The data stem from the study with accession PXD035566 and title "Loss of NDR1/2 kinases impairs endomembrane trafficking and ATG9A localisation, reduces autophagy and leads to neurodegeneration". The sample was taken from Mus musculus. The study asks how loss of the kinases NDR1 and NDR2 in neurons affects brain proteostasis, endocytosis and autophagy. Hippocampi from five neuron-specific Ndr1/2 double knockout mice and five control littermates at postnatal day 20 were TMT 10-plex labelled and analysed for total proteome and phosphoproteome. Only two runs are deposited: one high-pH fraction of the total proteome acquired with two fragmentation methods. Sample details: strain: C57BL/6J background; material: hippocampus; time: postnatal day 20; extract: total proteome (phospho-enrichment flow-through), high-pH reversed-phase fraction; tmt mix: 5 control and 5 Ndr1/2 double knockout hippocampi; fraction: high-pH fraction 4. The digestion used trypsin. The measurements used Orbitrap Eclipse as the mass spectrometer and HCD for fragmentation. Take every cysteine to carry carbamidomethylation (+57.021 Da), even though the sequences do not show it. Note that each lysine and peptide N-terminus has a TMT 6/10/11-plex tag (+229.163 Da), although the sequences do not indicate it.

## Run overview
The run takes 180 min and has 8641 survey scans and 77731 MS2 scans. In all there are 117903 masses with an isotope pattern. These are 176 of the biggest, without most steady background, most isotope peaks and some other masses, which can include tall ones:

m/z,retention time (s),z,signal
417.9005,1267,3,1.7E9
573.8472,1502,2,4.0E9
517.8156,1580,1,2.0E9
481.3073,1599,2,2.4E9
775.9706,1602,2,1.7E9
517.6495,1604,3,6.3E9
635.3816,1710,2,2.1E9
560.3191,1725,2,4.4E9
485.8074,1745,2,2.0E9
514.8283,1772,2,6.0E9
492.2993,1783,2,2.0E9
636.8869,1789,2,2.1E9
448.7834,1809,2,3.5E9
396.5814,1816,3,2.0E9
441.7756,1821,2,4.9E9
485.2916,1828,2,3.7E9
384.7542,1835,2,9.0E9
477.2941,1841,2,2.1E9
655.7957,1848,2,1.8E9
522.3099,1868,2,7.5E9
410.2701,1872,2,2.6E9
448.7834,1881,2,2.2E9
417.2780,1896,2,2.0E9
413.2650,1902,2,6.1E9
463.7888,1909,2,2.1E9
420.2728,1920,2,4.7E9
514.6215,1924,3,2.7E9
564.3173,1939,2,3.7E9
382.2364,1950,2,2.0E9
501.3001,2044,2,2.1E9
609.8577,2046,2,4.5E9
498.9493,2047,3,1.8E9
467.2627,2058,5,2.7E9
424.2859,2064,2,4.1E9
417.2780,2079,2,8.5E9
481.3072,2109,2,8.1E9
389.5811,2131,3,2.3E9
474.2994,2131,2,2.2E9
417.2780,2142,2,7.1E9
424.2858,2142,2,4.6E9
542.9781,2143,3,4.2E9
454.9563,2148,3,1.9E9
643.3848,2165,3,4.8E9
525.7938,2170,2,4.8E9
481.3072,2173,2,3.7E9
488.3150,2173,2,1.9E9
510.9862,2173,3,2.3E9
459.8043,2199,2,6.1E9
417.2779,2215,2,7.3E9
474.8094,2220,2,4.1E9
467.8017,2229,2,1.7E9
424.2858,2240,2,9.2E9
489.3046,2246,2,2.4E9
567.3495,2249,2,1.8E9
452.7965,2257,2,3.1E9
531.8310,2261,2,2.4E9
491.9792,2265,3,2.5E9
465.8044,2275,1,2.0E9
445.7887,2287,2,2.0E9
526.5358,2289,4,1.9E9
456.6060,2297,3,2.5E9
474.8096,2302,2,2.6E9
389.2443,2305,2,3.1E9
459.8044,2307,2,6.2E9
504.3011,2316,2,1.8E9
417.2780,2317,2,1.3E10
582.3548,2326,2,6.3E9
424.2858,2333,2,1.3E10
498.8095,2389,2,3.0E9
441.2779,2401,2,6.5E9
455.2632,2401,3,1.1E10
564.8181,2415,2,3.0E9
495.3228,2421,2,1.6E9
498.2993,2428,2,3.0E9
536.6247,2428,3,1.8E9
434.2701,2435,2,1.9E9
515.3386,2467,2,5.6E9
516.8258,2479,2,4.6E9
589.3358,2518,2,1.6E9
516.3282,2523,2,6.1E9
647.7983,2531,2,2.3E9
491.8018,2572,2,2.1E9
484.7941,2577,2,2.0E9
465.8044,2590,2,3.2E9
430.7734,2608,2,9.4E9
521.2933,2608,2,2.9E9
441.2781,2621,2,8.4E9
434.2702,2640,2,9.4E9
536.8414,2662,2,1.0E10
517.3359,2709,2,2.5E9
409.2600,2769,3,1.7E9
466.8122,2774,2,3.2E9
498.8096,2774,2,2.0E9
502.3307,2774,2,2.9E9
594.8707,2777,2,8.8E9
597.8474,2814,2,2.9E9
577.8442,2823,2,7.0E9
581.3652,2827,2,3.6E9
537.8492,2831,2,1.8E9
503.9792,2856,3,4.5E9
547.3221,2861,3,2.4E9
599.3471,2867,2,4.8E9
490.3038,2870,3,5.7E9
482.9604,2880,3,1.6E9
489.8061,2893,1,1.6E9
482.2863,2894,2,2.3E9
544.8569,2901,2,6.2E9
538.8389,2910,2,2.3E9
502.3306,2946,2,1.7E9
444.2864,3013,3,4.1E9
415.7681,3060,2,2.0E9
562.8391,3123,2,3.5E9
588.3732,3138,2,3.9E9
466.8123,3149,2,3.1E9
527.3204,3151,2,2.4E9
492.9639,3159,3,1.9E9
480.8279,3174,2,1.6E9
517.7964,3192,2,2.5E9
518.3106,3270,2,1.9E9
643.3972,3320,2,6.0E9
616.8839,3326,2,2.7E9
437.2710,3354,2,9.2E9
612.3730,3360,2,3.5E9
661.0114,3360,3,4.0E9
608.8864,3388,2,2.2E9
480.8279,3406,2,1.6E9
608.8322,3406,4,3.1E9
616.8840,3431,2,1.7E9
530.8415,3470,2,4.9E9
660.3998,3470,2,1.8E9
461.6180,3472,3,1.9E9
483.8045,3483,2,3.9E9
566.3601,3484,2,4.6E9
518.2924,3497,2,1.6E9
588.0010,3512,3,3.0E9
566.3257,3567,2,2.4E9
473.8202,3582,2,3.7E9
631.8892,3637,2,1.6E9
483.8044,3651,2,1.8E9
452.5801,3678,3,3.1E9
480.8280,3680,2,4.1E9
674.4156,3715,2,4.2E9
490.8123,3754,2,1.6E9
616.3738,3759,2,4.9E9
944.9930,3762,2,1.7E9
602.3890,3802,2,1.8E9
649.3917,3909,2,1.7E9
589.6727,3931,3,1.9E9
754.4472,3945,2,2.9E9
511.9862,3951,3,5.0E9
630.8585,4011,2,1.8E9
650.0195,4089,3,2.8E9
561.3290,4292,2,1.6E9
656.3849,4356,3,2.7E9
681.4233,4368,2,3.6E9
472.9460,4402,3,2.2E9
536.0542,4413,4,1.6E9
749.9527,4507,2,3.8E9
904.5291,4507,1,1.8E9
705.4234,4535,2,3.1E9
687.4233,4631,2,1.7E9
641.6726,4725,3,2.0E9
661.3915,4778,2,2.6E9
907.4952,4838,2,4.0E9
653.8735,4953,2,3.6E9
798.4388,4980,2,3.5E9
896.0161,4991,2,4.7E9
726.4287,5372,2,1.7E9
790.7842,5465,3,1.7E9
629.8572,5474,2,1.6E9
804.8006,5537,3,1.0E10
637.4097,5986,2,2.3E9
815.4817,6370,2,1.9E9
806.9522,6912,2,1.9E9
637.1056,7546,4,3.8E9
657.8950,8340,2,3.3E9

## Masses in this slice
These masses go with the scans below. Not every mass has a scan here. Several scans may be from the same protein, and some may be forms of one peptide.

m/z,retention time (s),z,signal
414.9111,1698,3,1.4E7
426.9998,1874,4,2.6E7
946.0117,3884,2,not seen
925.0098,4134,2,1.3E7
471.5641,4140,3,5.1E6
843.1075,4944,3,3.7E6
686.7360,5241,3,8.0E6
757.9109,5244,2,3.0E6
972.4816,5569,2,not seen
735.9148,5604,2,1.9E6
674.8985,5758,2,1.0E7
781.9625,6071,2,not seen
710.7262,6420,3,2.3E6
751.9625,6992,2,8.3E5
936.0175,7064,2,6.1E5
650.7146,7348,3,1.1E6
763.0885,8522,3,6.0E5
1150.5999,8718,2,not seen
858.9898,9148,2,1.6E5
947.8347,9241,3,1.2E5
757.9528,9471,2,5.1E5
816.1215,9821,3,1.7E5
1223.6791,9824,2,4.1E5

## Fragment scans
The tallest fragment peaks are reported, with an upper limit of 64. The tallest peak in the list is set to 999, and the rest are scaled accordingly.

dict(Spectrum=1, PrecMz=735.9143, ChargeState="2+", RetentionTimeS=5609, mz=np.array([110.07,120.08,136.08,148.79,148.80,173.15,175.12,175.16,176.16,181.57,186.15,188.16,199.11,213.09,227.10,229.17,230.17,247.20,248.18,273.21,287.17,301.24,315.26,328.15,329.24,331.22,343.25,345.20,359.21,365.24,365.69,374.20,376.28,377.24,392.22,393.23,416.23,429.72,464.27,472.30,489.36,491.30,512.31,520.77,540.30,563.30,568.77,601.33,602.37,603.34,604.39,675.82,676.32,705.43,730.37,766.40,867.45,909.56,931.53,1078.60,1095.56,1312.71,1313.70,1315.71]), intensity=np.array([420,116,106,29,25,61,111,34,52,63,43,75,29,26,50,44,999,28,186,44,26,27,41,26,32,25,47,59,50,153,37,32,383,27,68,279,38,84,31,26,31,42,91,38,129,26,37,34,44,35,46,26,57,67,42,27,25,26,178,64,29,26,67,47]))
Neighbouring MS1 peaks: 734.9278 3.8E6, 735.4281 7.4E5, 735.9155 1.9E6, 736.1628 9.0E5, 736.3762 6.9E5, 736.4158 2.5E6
Best match: YFPETLDK [0.99]
From: Cytoplasmic dynein 2 heavy chain 1 (Dync2h1, Q45VK7)
What each peak is:
| m/z | ion |
|---|---|
| 120.08 | Imm-F |
| 136.08 | Imm-Y |
| 230.17 | tag ion |
| 328.15 | internal PET |
| 365.24 | a1 |
| 376.28 | y1 |
| 393.23 | b1 |
| 491.30 | y2 |
| 512.31 | a2 |
| 540.30 | b2 |
| 604.39 | y3 |
| 705.43 | y4 |
| 766.40 | b4 |
| 867.45 | b5 |
| 931.53 | y6 |
| 1078.60 | y7 |
| 1095.56 | b7 |

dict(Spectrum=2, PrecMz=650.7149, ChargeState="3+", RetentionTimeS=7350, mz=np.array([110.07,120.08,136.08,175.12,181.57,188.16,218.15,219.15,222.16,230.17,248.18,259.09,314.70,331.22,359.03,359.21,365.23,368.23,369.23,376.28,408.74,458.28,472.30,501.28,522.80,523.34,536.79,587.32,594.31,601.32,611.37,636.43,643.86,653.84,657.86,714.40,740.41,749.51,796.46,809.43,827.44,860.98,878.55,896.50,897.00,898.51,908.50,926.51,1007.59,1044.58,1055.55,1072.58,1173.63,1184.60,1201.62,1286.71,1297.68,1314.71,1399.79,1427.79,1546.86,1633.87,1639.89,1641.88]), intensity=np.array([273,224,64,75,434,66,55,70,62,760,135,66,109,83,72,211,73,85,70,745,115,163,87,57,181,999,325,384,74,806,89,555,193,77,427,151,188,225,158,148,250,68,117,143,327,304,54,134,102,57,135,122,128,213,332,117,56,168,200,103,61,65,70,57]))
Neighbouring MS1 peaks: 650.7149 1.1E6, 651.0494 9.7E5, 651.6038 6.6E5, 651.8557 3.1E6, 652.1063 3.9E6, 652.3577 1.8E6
Best match: EIRESVEELLFK [0.99]
From: Cytoplasmic dynein 2 heavy chain 1 (Dync2h1, Q45VK7)
What each peak is:
| m/z | ion |
|---|---|
| 120.08 | Imm-F |
| 230.17 | tag ion |
| 259.09 | internal EE |
| 314.70 | b3^2 |
| 331.22 | a1 |
| 359.21 | b1 |
| 376.28 | y1 |
| 472.30 | b2 |
| 523.34 | y2 |
| 536.79 | b7^2 |
| 601.32 | b8^2 |
| 611.37 | b3-17 |
| 636.43 | y3 |
| 657.86 | b9^2 |
| 714.40 | b10^2 |
| 740.41 | b4-17 |
| 749.51 | y4 |
| 796.46 | y11^2 |
| 827.44 | b5-17 |
| 878.55 | y5 |
| 926.51 | b6-17 |
| 1007.59 | y6 |
| 1044.58 | a7 |
| 1055.55 | b7-17 |
| 1072.58 | b7 |
| 1173.63 | a8 |
| 1184.60 | b8-17 |
| 1201.62 | b8 |
| 1286.71 | a9 |
| 1297.68 | b9-17 |
| 1314.71 | b9 |
| 1399.79 | a10 |
| 1427.79 | b10 |

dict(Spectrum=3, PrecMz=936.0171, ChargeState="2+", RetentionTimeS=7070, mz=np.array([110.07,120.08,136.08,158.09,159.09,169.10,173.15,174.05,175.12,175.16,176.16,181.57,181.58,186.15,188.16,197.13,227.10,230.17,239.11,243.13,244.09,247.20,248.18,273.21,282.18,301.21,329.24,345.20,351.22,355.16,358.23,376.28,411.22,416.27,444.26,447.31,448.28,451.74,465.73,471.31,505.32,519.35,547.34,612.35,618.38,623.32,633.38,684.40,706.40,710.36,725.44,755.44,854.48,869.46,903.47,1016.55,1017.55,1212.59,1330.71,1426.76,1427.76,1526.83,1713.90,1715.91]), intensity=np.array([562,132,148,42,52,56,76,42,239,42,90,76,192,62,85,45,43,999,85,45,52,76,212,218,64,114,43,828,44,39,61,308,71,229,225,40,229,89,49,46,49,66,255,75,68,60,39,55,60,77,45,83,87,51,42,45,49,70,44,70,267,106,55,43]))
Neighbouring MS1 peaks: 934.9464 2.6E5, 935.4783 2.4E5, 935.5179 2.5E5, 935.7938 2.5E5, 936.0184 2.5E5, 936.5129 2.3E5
Best match: DVPALEITHTFLER via the M+1 peak [0.99]
From: Amine oxidase [flavin-containing] A (Maoa, Q64133)
What each peak is:
| m/z | ion |
|---|---|
| 110.07 | Imm-H |
| 120.08 | Imm-F |
| 158.09 | y1-17 |
| 175.12 | y1 |
| 230.17 | tag ion |
| 282.18 | internal PAL |
| 345.20 | b1 |
| 411.22 | internal PALE |
| 416.27 | a2 |
| 444.26 | b2 |
| 612.35 | b4 |
| 725.44 | b5 |
| 854.48 | b6 |
| 903.47 | y7 |
| 1016.55 | y8 |
| 1017.55 | y8 13C |
| 1426.76 | y12 |
| 1427.76 | y12 13C |

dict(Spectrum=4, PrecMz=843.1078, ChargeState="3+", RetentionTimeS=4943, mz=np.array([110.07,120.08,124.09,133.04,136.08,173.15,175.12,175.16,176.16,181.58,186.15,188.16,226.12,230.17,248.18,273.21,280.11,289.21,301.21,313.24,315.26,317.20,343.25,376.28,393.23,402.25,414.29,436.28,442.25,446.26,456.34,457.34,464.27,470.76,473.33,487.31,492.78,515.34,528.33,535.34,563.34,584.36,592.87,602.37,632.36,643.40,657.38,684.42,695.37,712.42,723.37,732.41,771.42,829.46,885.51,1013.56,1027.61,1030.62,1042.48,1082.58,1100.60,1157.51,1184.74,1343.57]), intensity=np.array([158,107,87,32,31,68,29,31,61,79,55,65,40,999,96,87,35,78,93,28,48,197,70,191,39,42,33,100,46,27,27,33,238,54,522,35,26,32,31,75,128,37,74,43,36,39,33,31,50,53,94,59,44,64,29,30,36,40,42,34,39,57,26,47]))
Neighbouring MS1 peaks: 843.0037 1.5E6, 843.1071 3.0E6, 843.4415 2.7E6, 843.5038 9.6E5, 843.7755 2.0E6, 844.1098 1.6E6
Best match: SFVCFGDDGEPQKEPK [0.99]
From: Calmodulin-regulated spectrin-associated protein 2 (Camsap2, Q8C1B1)
What each peak is:
| m/z | ion |
|---|---|
| 120.08 | Imm-F |
| 133.04 | Imm-C(cam) |
| 230.17 | tag ion |
| 289.21 | a1 |
| 317.20 | b1 |
| 376.28 | y1 |
| 436.28 | a2 |
| 446.26 | b2-18 |
| 464.27 | b2 |
| 473.33 | y2 |
| 535.34 | a3 |
| 563.34 | b3 |
| 584.36 | y3-18 |
| 592.87 | y6^2 |
| 602.37 | y3 |
| 695.37 | a4 |
| 712.42 | internal EPQK |
| 723.37 | b4 |
| 1042.48 | b7 |
| 1157.51 | b8 |
| 1184.74 | y6 |
| 1343.57 | b10 |

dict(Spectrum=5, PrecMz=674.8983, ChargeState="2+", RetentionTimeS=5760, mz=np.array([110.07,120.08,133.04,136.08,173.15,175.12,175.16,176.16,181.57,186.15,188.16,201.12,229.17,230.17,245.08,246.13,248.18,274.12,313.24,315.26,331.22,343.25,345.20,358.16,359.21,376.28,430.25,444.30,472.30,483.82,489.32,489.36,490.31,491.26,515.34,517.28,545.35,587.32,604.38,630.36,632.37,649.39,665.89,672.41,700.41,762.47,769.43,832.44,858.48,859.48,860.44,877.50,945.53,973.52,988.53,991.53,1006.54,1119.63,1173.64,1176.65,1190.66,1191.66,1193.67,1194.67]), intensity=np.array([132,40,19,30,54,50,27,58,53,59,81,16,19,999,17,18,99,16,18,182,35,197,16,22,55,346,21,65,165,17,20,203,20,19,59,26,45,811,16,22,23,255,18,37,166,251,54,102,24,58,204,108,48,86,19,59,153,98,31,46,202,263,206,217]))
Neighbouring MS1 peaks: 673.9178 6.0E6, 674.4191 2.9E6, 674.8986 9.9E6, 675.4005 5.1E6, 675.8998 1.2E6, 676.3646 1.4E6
Best match: LEDICLK [0.99]
From: Calmodulin-regulated spectrin-associated protein 2 (Camsap2, Q8C1B1)
What each peak is:
| m/z | ion |
|---|---|
| 133.04 | Imm-C(cam) |
| 230.17 | tag ion |
| 245.08 | internal ED |
| 246.13 | internal IC-28 |
| 274.12 | internal IC |
| 315.26 | a1 |
| 343.25 | b1 |
| 358.16 | internal EDI |
| 376.28 | y1 |
| 430.25 | y5-18^2 |
| 444.30 | a2 |
| 472.30 | b2 |
| 489.36 | y2 |
| 587.32 | b3 |
| 632.37 | y3-17 |
| 649.39 | y3 |
| 665.89 | precursor-18^2 |
| 672.41 | a4 |
| 700.41 | b4 |
| 762.47 | y4 |
| 832.44 | a5 |
| 860.44 | b5 |
| 877.50 | y5 |
| 945.53 | a6 |
| 973.52 | b6 |
| 988.53 | y6-18 |
| 1006.54 | y6 |
Apparently also in the isolation window: EASLLDIK (2+), giving b3 517.28, y3 604.38, b4 630.36, b6 858.48

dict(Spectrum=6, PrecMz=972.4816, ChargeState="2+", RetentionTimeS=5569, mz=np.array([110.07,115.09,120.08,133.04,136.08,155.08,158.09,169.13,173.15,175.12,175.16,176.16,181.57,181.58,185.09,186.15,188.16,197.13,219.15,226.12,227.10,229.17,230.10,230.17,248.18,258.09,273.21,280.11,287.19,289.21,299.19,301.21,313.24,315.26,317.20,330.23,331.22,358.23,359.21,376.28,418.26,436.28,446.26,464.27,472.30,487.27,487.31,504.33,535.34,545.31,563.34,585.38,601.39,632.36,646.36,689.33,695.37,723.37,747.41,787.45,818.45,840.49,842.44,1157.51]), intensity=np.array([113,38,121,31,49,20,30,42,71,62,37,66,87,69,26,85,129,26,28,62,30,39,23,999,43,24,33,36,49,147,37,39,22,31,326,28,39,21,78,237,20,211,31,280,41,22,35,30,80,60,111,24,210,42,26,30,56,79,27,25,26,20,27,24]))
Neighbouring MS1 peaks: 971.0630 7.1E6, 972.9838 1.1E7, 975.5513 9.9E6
Against scan 4, this peptide measures about 583.35 Da lighter. The peaks in common include that scan's b1, b2, b3, b4, b8 and y1. Shifted by that mass: that scan's y6 to 601.39 (y3 here).
Best match: SFVCFGDDGEPQK [0.99]
From: Calmodulin-regulated spectrin-associated protein 2 (Camsap2, Q8C1B1)
What each peak is:
| m/z | ion |
|---|---|
| 120.08 | Imm-F |
| 133.04 | Imm-C(cam) |
| 230.17 | tag ion |
| 289.21 | a1 |
| 317.20 | b1 |
| 376.28 | y1 |
| 436.28 | a2 |
| 446.26 | b2-18 |
| 464.27 | b2 |
| 487.31 | y2-17 |
| 504.33 | y2 |
| 535.34 | a3 |
| 563.34 | b3 |
| 601.39 | y3 |
| 695.37 | a4 |
| 723.37 | b4 |
| 787.45 | y5 |
| 1157.51 | b8 |

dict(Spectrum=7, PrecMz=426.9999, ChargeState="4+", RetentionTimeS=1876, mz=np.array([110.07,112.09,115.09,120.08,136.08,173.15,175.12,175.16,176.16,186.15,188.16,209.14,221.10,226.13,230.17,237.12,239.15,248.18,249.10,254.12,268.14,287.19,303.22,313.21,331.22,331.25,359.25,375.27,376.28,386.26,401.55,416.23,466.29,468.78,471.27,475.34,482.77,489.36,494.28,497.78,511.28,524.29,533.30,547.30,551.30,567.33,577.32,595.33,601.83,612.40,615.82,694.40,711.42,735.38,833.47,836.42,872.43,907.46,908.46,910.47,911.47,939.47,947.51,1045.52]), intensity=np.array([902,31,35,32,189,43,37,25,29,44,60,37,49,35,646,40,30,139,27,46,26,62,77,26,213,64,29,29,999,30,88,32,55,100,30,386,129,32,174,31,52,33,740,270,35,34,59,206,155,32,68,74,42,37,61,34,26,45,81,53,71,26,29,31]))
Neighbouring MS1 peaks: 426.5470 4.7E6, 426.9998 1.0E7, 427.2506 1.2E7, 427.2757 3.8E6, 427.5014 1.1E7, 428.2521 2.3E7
Best match: TYTVRNEHVK [0.99]
From: Amine oxidase [flavin-containing] A (Maoa, Q64133)
What each peak is:
| m/z | ion |
|---|---|
| 110.07 | Imm-H |
| 112.09 | Imm-R-17 |
| 136.08 | Imm-Y |
| 230.17 | tag ion |
| 303.22 | a1 |
| 331.22 | b1 |
| 359.25 | y1-17 |
| 376.28 | y1 |
| 466.29 | a2 |
| 471.27 | internal TVRN |
| 475.34 | y2 |
| 482.77 | b6^2 |
| 494.28 | b2 |
| 497.78 | y6-17^2 |
| 547.30 | b7^2 |
| 567.33 | a3 |
| 577.32 | b3-18 |
| 595.33 | b3 |
| 612.40 | y3 |
| 615.82 | b8^2 |
| 694.40 | b4 |
| 833.47 | b5-17 |
| 947.51 | b6-17 |

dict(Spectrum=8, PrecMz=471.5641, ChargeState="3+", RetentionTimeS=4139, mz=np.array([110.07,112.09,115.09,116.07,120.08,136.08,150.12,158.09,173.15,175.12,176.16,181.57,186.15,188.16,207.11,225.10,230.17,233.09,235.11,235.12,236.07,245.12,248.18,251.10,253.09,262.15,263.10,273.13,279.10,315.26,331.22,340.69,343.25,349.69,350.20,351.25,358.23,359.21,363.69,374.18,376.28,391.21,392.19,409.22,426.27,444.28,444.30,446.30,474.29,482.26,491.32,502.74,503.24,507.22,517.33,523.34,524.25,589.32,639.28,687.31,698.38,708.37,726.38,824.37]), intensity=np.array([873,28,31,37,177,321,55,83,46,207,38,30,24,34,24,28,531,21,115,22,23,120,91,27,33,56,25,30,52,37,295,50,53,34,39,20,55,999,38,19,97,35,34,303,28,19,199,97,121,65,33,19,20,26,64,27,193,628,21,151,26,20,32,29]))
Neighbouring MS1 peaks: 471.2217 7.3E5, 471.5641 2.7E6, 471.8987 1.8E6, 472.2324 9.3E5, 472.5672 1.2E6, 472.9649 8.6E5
Best match: PFDHYDFSR [0.99]
From: Calmodulin-regulated spectrin-associated protein 2 (Camsap2, Q8C1B1)
What each peak is:
| m/z | ion |
|---|---|
| 110.07 | Imm-H |
| 112.09 | Imm-R-17 |
| 120.08 | Imm-F |
| 136.08 | Imm-Y |
| 158.09 | y1-17 |
| 175.12 | y1 |
| 207.11 | internal FS-28 |
| 225.10 | internal DH-28 |
| 230.17 | tag ion |
| 235.11 | internal FS |
| 245.12 | y2-17 |
| 251.10 | internal YD-28 |
| 253.09 | internal DH |
| 262.15 | y2 |
| 263.10 | internal FD |
| 279.10 | internal YD |
| 363.69 | b4^2 |
| 391.21 | y3-18 |
| 392.19 | y3-17 |
| 409.22 | y3 |
| 446.30 | a2 |
| 474.29 | b2 |
| 502.74 | b6^2 |
| 503.24 | b6^2 13C |
| 507.22 | y4-17 |
| 524.25 | y4 |
| 589.32 | b3 |
| 687.31 | y5 |
| 698.38 | a4 |
| 708.37 | b4-18 |
| 726.38 | b4 |
| 824.37 | y6 |

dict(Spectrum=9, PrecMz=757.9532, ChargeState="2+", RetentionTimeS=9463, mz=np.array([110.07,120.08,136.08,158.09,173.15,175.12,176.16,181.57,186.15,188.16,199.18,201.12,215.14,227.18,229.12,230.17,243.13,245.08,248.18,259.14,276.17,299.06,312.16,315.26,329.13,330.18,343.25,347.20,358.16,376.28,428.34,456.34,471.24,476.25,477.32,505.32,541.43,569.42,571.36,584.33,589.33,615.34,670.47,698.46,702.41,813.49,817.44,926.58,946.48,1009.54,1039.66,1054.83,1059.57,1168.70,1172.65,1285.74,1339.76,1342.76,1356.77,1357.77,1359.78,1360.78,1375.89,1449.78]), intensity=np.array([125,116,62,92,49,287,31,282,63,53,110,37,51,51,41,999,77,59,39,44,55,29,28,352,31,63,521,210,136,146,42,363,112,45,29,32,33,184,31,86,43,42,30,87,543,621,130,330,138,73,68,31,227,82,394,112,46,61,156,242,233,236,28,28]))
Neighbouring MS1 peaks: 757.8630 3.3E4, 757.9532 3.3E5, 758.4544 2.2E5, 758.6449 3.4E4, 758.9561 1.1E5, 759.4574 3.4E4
Best match: IIIEDLLEATR [0.99]
From: Stalled ribosome sensor GCN1 (Gcn1, E9PVA8)
What each peak is:
| m/z | ion |
|---|---|
| 158.09 | y1-17 |
| 175.12 | y1 |
| 199.18 | internal II-28 |
| 201.12 | internal DL-28 |
| 215.14 | internal IE-28 |
| 227.18 | internal II |
| 229.12 | internal DL |
| 230.17 | tag ion |
| 243.13 | internal IE |
| 245.08 | internal ED |
| 259.14 | y2-17 |
| 276.17 | y2 |
| 315.26 | a1 |
| 330.18 | y3-17 |
| 343.25 | b1 |
| 347.20 | y3 |
| 358.16 | internal IED |
| 428.34 | a2 |
| 456.34 | b2 |
| 471.24 | internal IIED |
| 476.25 | y4 |
| 541.43 | a3 |
| 569.42 | b3 |
| 589.33 | y5 |
| 670.47 | a4 |
| 698.46 | b4 |
| 702.41 | y6 |
| 813.49 | b5 |
| 817.44 | y7 |
| 926.58 | b6 |
| 946.48 | y8 |
| 1039.66 | b7 |
| 1059.57 | y9 |
| 1168.70 | b8 |
| 1172.65 | y10 |

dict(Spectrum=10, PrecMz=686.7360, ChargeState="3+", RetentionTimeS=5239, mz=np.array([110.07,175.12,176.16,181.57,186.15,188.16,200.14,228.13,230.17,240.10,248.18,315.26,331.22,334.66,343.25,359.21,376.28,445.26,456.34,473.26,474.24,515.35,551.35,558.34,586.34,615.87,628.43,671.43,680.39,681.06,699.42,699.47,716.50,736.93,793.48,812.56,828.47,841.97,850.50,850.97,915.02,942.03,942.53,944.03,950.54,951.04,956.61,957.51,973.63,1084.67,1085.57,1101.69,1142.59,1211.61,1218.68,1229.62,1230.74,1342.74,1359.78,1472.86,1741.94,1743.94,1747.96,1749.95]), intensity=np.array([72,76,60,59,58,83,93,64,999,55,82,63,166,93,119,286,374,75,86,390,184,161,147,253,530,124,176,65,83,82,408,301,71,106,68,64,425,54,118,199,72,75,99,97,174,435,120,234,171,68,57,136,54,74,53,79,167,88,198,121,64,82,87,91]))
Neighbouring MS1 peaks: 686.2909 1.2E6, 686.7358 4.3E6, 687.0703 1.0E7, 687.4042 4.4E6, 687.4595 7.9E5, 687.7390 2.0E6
Best match: no peptide assigned

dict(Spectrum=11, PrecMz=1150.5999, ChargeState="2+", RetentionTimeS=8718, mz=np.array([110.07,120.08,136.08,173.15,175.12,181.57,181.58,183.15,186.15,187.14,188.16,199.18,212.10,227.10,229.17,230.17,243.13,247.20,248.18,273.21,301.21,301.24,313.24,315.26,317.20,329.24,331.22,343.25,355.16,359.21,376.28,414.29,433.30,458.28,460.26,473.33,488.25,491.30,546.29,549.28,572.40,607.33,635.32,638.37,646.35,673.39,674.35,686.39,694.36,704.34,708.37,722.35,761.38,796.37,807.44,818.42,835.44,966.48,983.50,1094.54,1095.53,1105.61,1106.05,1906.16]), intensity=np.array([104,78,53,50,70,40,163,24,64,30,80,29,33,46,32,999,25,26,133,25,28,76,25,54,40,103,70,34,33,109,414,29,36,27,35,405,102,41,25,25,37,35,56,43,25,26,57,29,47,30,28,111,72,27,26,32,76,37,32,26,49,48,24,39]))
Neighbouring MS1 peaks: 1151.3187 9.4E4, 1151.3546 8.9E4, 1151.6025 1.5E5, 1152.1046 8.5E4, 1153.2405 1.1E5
Best match: EEFSIMQTPAGELFDK [0.99]
From: Stalled ribosome sensor GCN1 (Gcn1, E9PVA8)
What each peak is:
| m/z | ion |
|---|---|
| 120.08 | Imm-F |
| 230.17 | tag ion |
| 331.22 | a1 |
| 355.16 | internal PAGE |
| 359.21 | b1 |
| 376.28 | y1 |
| 460.26 | a2 |
| 488.25 | b2 |
| 491.30 | y2 |
| 607.33 | a3 |
| 635.32 | b3 |
| 638.37 | y3 |
| 694.36 | a4 |
| 704.34 | b4-18 |
| 722.35 | b4 |
| 807.44 | a5 |
| 835.44 | b5 |
| 966.48 | b6 |
| 1094.54 | b7 |
| 1105.61 | y8 |

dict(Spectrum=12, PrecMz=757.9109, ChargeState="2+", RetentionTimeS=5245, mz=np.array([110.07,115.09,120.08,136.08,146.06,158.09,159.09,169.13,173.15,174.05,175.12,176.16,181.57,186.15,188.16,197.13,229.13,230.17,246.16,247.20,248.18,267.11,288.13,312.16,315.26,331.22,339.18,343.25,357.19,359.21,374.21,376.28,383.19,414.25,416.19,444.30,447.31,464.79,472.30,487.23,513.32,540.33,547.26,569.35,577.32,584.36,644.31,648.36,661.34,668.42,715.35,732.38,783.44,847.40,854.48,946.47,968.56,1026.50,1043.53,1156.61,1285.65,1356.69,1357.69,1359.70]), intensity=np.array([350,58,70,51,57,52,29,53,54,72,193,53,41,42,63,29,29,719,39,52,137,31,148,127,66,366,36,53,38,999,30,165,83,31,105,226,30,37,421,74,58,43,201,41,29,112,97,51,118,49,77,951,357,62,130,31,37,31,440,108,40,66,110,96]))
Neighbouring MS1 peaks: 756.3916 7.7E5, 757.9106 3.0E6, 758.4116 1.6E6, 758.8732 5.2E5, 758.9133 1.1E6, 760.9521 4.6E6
Best match: EIPVDAPW[Trp->Kynurenin]QAR [0.90]
From: Amine oxidase [flavin-containing] A (Maoa, Q64133)
What each peak is:
| m/z | ion |
|---|---|
| 158.09 | y1-17 |
| 159.09 | Imm-W |
| 169.13 | internal PV-28 |
| 175.12 | y1 |
| 197.13 | internal PV |
| 229.13 | y2-17 |
| 230.17 | tag ion |
| 246.16 | y2 |
| 288.13 | internal PW[Trp->Kynurenin] |
| 312.16 | internal PVD |
| 331.22 | a1 |
| 357.19 | y3-17 |
| 359.21 | b1 |
| 374.21 | y3 |
| 383.19 | internal PVDA |
| 416.19 | internal PW[Trp->Kynurenin]Q |
| 444.30 | a2 |
| 472.30 | b2 |
| 487.23 | internal APW[Trp->Kynurenin]Q |
| 547.26 | y4-17 |
| 569.35 | b3 |
| 644.31 | y5-17 |
| 661.34 | y5 |
| 668.42 | b4 |
| 715.35 | y6-17 |
| 732.38 | y6 |
| 783.44 | b5 |
| 847.40 | y7 |
| 854.48 | b6 |
| 946.47 | y8 |
| 1026.50 | y9-17 |
| 1043.53 | y9 |
| 1156.61 | y10 |

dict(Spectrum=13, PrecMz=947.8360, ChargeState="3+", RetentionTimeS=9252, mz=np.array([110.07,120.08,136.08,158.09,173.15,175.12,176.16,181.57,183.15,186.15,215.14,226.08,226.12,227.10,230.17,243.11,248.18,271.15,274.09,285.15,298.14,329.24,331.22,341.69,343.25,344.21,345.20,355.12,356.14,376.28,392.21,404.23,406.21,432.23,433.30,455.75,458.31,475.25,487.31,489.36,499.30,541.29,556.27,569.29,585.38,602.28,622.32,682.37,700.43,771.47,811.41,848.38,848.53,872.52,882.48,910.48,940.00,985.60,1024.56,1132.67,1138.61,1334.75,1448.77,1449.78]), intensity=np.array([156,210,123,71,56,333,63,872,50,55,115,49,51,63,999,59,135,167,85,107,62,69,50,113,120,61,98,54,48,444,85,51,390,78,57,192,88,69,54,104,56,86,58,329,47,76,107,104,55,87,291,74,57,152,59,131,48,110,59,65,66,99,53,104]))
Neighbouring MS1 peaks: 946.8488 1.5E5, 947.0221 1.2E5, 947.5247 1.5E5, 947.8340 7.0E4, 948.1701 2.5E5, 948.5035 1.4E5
Best match: DSHLEVINQQDSNFITALELAVR [0.99]
From: Cytoplasmic dynein 2 heavy chain 1 (Dync2h1, Q45VK7)
What each peak is:
| m/z | ion |
|---|---|
| 110.07 | Imm-H |
| 120.08 | Imm-F |
| 158.09 | y1-17 |
| 175.12 | y1 |
| 230.17 | tag ion |
| 285.15 | b3^2 |
| 341.69 | b4^2 |
| 345.20 | b1 |
| 404.23 | a2 |
| 406.21 | b5^2 |
| 432.23 | b2 |
| 455.75 | b6^2 |
| 458.31 | y4 |
| 541.29 | a3 |
| 569.29 | b3 |
| 682.37 | b4 |
| 700.43 | y6 |
| 771.47 | y7 |
| 811.41 | b5 |
| 872.52 | y8 |
| 882.48 | a6 |
| 910.48 | b6 |
| 985.60 | y9 |
| 1132.67 | y10 |
| 1448.77 | y13 |

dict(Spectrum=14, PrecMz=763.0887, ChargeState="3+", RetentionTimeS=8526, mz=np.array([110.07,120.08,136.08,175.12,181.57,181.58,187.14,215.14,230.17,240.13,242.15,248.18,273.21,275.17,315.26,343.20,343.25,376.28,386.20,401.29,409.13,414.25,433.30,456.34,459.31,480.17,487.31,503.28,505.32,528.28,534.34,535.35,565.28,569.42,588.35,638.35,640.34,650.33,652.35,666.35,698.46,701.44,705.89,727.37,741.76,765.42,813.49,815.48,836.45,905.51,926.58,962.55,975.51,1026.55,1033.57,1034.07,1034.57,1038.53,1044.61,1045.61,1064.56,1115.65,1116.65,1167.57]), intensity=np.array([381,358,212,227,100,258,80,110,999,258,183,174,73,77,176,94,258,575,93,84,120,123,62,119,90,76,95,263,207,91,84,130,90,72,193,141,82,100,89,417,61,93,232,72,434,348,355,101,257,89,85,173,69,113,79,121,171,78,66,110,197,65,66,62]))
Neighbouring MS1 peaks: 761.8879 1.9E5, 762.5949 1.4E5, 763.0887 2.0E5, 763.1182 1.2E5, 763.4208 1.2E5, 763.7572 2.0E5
Relative to scan 9, this peptide measures about 772.35 Da heavier. Shared peaks include scan 9's b1, b2, b3, b4, b5, b6 and y1.
Best match: IIIEDLLEATRSPEVGM[Oxidation]R [0.90]
From: Stalled ribosome sensor GCN1 (Gcn1, E9PVA8)
What each peak is:
| m/z | ion |
|---|---|
| 175.12 | y1 |
| 181.58 | y3-17^2 |
| 230.17 | tag ion |
| 315.26 | a1 |
| 343.25 | b1 |
| 414.25 | y4-64 |
| 456.34 | b2 |
| 569.42 | b3 |
| 640.34 | y6-64 |
| 698.46 | b4 |
| 727.37 | y7-64 |
| 741.76 | precursor-64^3 |
| 813.49 | b5 |
| 905.51 | b14^2 |
| 926.58 | b6 |

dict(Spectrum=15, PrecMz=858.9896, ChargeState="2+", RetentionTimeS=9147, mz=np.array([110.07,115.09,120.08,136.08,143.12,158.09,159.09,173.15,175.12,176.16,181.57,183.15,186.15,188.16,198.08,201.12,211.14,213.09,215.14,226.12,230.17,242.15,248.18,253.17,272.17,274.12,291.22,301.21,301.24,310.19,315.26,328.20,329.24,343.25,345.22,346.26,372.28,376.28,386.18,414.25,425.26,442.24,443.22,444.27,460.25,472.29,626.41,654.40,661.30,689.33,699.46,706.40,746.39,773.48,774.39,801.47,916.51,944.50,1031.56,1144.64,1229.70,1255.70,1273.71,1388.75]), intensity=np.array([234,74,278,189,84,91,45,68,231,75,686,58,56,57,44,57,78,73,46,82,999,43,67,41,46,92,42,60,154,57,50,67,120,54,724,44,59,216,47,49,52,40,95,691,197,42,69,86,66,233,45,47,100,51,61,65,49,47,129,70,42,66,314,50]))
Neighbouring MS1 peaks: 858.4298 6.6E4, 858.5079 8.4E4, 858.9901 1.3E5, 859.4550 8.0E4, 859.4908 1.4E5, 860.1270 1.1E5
Best match: VDPLFTELLN[Deamidated]GIR [0.99]
From: Stalled ribosome sensor GCN1 (Gcn1, E9PVA8)
What each peak is:
| m/z | ion |
|---|---|
| 120.08 | Imm-F |
| 158.09 | y1-17 |
| 175.12 | y1 |
| 183.15 | internal PL-28 |
| 211.14 | internal PL |
| 213.09 | internal DP |
| 230.17 | tag ion |
| 301.24 | a1 |
| 328.20 | y3-17 |
| 329.24 | b1 |
| 345.22 | y3 |
| 442.24 | y4-18 |
| 443.22 | y4-17 |
| 444.27 | b2 |
| 460.25 | y4 |
| 626.41 | a4 |
| 654.40 | b4 |
| 773.48 | a5 |
| 801.47 | b5 |
| 916.51 | y8 |
| 1031.56 | b7 |
| 1144.64 | b8 |
| 1255.70 | y11-18 |
| 1273.71 | y11 |
| 1388.75 | y12 |

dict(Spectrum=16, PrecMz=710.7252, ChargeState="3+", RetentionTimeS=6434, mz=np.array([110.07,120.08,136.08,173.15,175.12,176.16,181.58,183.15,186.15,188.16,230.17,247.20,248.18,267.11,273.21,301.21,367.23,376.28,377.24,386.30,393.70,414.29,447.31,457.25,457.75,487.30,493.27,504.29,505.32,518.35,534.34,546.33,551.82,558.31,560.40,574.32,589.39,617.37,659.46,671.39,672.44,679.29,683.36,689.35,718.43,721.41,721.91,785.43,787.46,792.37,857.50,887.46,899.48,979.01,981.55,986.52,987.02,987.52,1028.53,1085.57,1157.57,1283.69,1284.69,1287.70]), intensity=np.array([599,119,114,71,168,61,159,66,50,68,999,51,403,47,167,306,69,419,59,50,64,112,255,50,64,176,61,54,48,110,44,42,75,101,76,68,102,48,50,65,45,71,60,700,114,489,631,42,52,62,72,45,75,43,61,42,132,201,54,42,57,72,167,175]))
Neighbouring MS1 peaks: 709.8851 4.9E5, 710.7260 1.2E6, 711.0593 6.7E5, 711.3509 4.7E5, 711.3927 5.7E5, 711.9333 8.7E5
Best match: ALCDPLEEVREAAAK [0.99]
From: Stalled ribosome sensor GCN1 (Gcn1, E9PVA8)
What each peak is:
| m/z | ion |
|---|---|
| 230.17 | tag ion |
| 273.21 | a1 |
| 301.21 | b1 |
| 376.28 | y1 |
| 386.30 | a2 |
| 414.29 | b2 |
| 447.31 | y2 |
| 487.30 | y7^2 |
| 518.35 | y3 |
| 546.33 | a3 |
| 551.82 | y8^2 |
| 574.32 | b3 |
| 589.39 | y4 |
| 689.35 | b4 |
| 718.43 | y5 |
| 721.41 | y11^2 |
| 721.91 | y11^2 13C |
| 857.50 | y6-17 |
| 899.48 | b6 |
| 1028.53 | b7 |
| 1157.57 | b8 |

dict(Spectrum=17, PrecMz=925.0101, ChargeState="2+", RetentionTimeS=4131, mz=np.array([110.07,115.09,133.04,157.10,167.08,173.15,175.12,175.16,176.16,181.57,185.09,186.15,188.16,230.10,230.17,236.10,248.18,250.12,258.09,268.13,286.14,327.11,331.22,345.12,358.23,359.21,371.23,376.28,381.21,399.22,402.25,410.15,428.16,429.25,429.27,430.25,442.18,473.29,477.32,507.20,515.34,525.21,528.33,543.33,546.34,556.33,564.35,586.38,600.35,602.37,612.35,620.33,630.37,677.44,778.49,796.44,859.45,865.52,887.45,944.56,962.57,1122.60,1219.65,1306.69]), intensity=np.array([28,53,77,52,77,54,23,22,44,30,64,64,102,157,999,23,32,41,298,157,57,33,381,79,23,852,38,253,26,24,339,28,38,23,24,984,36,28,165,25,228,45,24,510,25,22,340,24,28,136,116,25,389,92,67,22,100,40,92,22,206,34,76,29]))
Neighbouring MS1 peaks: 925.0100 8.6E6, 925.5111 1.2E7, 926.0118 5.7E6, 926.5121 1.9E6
Best match: EALSPCPSTISTK [0.99]
From: Calmodulin-regulated spectrin-associated protein 2 (Camsap2, Q8C1B1)
What each peak is:
| m/z | ion |
|---|---|
| 133.04 | Imm-C(cam) |
| 157.10 | internal SP-28 |
| 167.08 | internal SP-18 |
| 185.09 | internal SP |
| 230.10 | internal PC-28 |
| 230.17 | tag ion |
| 258.09 | internal PC |
| 268.13 | internal PST-18 |
| 286.14 | internal PST |
| 327.11 | internal SPC-18 |
| 331.22 | a1 |
| 345.12 | internal SPC |
| 359.21 | b1 |
| 376.28 | y1 |
| 399.22 | internal PSTI |
| 402.25 | a2 |
| 430.25 | b2 |
| 442.18 | internal SPCP |
| 477.32 | y2 |
| 515.34 | a3 |
| 543.33 | b3 |
| 546.34 | y3-18 |
| 564.35 | y3 |
| 602.37 | a4 |
| 612.35 | b4-18 |
| 630.37 | b4 |
| 677.44 | y4 |
| 778.49 | y5 |
| 859.45 | a6 |
| 865.52 | y6 |
| 887.45 | b6 |
| 944.56 | y7-18 |
| 962.57 | y7 |
| 1122.60 | y8 |
| 1219.65 | y9 |
| 1306.69 | y10 |

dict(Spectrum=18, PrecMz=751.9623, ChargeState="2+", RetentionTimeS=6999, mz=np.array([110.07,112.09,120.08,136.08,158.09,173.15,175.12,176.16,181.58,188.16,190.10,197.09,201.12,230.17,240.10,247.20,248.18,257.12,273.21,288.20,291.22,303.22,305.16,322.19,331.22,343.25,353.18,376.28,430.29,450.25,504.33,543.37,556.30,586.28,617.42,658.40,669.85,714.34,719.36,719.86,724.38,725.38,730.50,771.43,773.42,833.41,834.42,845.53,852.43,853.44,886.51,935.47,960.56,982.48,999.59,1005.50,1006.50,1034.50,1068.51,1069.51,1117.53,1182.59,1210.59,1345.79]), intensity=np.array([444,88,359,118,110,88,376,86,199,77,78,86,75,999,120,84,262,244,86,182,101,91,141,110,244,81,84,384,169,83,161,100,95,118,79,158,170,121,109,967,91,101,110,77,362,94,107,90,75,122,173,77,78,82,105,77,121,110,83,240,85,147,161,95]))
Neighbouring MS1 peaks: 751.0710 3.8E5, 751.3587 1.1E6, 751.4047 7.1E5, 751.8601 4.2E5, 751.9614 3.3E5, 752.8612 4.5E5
Best match: TVIDDLIQK [0.99]
From: Cytoplasmic dynein 2 heavy chain 1 (Dync2h1, Q45VK7)
What each peak is:
| m/z | ion |
|---|---|
| 230.17 | tag ion |
| 303.22 | a1 |
| 331.22 | b1 |
| 376.28 | y1 |
| 430.29 | b2 |
| 504.33 | y2 |
| 543.37 | b3 |
| 617.42 | y3 |
| 658.40 | b4 |
| 730.50 | y4 |
| 773.42 | b5 |
| 845.53 | y5 |
| 886.51 | b6 |
| 960.56 | y6 |
| 999.59 | b7 |

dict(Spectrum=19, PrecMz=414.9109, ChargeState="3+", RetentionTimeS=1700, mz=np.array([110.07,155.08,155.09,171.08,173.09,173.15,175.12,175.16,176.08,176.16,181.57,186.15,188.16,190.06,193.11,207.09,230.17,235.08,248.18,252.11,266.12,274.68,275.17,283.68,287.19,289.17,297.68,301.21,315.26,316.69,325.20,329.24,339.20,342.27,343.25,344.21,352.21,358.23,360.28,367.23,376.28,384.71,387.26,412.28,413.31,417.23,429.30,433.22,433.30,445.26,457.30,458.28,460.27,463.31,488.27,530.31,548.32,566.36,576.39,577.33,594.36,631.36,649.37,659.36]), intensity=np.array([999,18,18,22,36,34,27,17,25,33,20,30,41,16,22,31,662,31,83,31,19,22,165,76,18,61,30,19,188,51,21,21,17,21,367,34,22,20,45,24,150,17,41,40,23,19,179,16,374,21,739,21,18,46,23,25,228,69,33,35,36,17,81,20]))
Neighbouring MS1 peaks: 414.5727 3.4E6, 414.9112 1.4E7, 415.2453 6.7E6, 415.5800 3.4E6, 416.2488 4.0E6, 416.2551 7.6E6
Best match: LNHTDGK [0.98]
From: Calmodulin-regulated spectrin-associated protein 2 (Camsap2, Q8C1B1)
What each peak is:
| m/z | ion |
|---|---|
| 110.07 | Imm-H |
| 230.17 | tag ion |
| 252.11 | internal NH |
| 289.17 | b3-17^2 |
| 297.68 | b3^2 |
| 315.26 | a1 |
| 339.20 | b4-18^2 |
| 343.25 | b1 |
| 376.28 | y1 |
| 384.71 | y5-18^2 |
| 429.30 | a2 |
| 433.30 | y2 |
| 457.30 | b2 |
| 530.31 | y3-18 |
| 548.32 | y3 |
| 566.36 | a3 |
| 577.33 | b3-17 |
| 594.36 | b3 |
| 631.36 | y4-18 |
| 649.37 | y4 |

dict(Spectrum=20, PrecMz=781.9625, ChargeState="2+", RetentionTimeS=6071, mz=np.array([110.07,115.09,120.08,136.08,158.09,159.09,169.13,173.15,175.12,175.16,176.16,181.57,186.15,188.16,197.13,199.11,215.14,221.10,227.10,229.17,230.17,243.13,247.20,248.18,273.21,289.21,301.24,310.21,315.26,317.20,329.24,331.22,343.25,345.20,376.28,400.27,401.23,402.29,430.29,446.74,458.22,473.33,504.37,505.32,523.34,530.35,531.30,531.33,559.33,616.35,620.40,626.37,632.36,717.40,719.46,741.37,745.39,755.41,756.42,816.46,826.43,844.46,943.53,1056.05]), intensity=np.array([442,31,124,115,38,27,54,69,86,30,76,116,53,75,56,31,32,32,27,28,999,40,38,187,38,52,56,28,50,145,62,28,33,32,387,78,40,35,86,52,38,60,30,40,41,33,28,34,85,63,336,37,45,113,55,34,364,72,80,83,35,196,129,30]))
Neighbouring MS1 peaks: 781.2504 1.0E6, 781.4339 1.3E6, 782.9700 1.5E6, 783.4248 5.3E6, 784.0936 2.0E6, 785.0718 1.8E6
Best match: SLEGEVVPFK [0.99]
From: Cytoplasmic dynein 2 heavy chain 1 (Dync2h1, Q45VK7)
What each peak is:
| m/z | ion |
|---|---|
| 120.08 | Imm-F |
| 230.17 | tag ion |
| 289.21 | a1 |
| 317.20 | b1 |
| 376.28 | y1 |
| 402.29 | a2 |
| 430.29 | b2 |
| 523.34 | y2 |
| 531.33 | a3 |
| 559.33 | b3 |
| 616.35 | b4 |
| 620.40 | y3 |
| 717.40 | a5 |
| 719.46 | y4 |
| 745.39 | b5 |
| 816.46 | a6 |
| 844.46 | b6 |
| 943.53 | b7 |

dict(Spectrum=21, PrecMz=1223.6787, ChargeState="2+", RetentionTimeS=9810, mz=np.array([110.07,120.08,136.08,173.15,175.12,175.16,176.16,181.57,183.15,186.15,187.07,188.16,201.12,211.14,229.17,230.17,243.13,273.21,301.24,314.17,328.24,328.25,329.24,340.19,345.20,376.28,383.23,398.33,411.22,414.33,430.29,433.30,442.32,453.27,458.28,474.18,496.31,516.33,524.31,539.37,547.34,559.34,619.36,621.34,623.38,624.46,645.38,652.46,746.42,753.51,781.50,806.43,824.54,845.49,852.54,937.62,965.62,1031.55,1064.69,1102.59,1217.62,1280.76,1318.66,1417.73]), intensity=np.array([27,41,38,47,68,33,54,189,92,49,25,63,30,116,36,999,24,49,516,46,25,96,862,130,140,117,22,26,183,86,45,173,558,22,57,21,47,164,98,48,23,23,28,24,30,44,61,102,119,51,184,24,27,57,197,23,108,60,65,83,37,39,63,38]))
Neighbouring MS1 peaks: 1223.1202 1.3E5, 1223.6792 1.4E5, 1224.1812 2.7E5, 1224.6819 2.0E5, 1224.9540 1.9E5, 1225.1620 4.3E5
Best match: VLPLEALVTDAGEVTEM[Oxidation]GK [0.99]
From: Stalled ribosome sensor GCN1 (Gcn1, E9PVA8)
What each peak is:
| m/z | ion |
|---|---|
| 183.15 | internal LP-28 |
| 187.07 | internal DA |
| 201.12 | internal VT |
| 211.14 | internal LP |
| 230.17 | tag ion |
| 243.13 | internal LE |
| 301.24 | a1 |
| 314.17 | internal LEA |
| 329.24 | b1 |
| 340.19 | internal PLE |
| 376.28 | y1 |
| 411.22 | internal PLEA |
| 414.33 | a2 |
| 433.30 | y2 |
| 442.32 | b2 |
| 453.27 | internal LPLE |
| 516.33 | y3-64 |
| 524.31 | internal PLEAL |
| 539.37 | b3 |
| 623.38 | internal PLEALV |
| 624.46 | a4 |
| 645.38 | y4-64 |
| 652.46 | b4 |
| 746.42 | y5-64 |
| 753.51 | a5 |
| 781.50 | b5 |
| 824.54 | a6 |
| 845.49 | y6-64 |
| 852.54 | b6 |
| 937.62 | a7 |
| 965.62 | b7 |
| 1031.55 | y8-64 |
| 1064.69 | b8 |
| 1102.59 | y9-64 |
| 1217.62 | y10-64 |
| 1280.76 | b10 |
| 1318.66 | y11-64 |
| 1417.73 | y12-64 |

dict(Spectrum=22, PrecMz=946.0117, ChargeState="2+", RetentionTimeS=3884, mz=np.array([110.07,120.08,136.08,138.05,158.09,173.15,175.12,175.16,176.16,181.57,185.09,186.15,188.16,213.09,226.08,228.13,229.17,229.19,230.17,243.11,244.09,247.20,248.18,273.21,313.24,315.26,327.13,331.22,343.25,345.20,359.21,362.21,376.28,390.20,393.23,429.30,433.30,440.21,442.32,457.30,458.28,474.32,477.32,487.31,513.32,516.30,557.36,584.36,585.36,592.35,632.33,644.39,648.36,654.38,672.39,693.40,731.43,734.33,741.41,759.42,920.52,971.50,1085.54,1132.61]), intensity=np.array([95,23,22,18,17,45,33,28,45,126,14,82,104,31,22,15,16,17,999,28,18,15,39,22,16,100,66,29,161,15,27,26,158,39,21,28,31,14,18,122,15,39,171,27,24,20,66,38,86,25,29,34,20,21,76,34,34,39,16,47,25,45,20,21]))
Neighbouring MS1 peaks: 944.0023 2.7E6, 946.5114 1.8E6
Best match: LNQSSPDNLTDTK [0.99]
From: Calmodulin-regulated spectrin-associated protein 2 (Camsap2, Q8C1B1)
What each peak is:
| m/z | ion |
|---|---|
| 230.17 | tag ion |
| 315.26 | a1 |
| 327.13 | internal PDN |
| 343.25 | b1 |
| 376.28 | y1 |
| 429.30 | a2 |
| 440.21 | internal PDNL |
| 457.30 | b2 |
| 477.32 | y2 |
| 557.36 | a3 |
| 585.36 | b3 |
| 592.35 | y3 |
| 644.39 | a4 |
| 654.38 | b4-18 |
| 672.39 | b4 |
| 693.40 | y4 |
| 731.43 | a5 |
| 741.41 | b5-18 |
| 759.42 | b5 |
| 920.52 | y6 |
| 971.50 | b7 |
| 1085.54 | b8 |
| 1132.61 | y8 |

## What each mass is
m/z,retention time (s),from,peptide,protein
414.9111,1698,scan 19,LNHTDGK,Camsap2
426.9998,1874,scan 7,TYTVRNEHVK,Maoa
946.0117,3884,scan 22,LNQSSPDNLTDTK,Camsap2
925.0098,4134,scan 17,EALSPCPSTISTK,Camsap2
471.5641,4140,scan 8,PFDHYDFSR,Camsap2
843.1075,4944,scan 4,SFVCFGDDGEPQKEPK,Camsap2
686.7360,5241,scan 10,unlabelled,-
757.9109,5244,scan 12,EIPVDAPW[Trp->Kynurenin]QAR,Maoa
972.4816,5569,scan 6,SFVCFGDDGEPQK,Camsap2
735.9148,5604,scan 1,YFPETLDK,Dync2h1
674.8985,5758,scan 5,LEDICLK,Camsap2
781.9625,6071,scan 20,SLEGEVVPFK,Dync2h1
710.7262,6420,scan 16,ALCDPLEEVREAAAK,Gcn1
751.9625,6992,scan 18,TVIDDLIQK,Dync2h1
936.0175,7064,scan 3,DVPALEITHTFLER via the M+1 peak,Maoa
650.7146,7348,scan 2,EIRESVEELLFK,Dync2h1
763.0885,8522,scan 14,IIIEDLLEATRSPEVGM[Oxidation]R,Gcn1
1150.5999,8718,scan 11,EEFSIMQTPAGELFDK,Gcn1
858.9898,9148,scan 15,VDPLFTELLN[Deamidated]GIR,Gcn1
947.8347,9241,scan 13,DSHLEVINQQDSNFITALELAVR,Dync2h1
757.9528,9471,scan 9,IIIEDLLEATR,Gcn1
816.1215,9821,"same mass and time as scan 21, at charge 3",VLPLEALVTDAGEVTEM[Oxidation]GK,Gcn1
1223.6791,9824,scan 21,VLPLEALVTDAGEVTEM[Oxidation]GK,Gcn1

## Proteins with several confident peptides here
- Scans 1, 2, 13, 18 and 20: 5 peptides of Cytoplasmic dynein 2 heavy chain 1 (Dync2h1, Q45VK7). These scans cover residues 319-326, 917-925, 1478-1487, 3057-3068 and 3296-3318 of its 4306 residues.
- Scans 3, 7 and 12: 3 peptides of Amine oxidase [flavin-containing] A (Maoa, Q64133). These scans cover residues 52-61, 137-147 and 480-493 of its 526 residues.
- Scans 4, 5, 6, 8, 17, 19 and 22: 7 peptides of Calmodulin-regulated spectrin-associated protein 2 (Camsap2, Q8C1B1). These scans cover residues 21-29, 261-267, 569-581, 644-656, 682-688 and 1002-1017 of its 1461 residues.
- Scans 9, 11, 14, 15, 16 and 21: 6 peptides of Stalled ribosome sensor GCN1 (Gcn1, E9PVA8). These scans cover residues 617-635, 761-776, 2013-2027, 2151-2168 and 2381-2393 of its 2671 residues.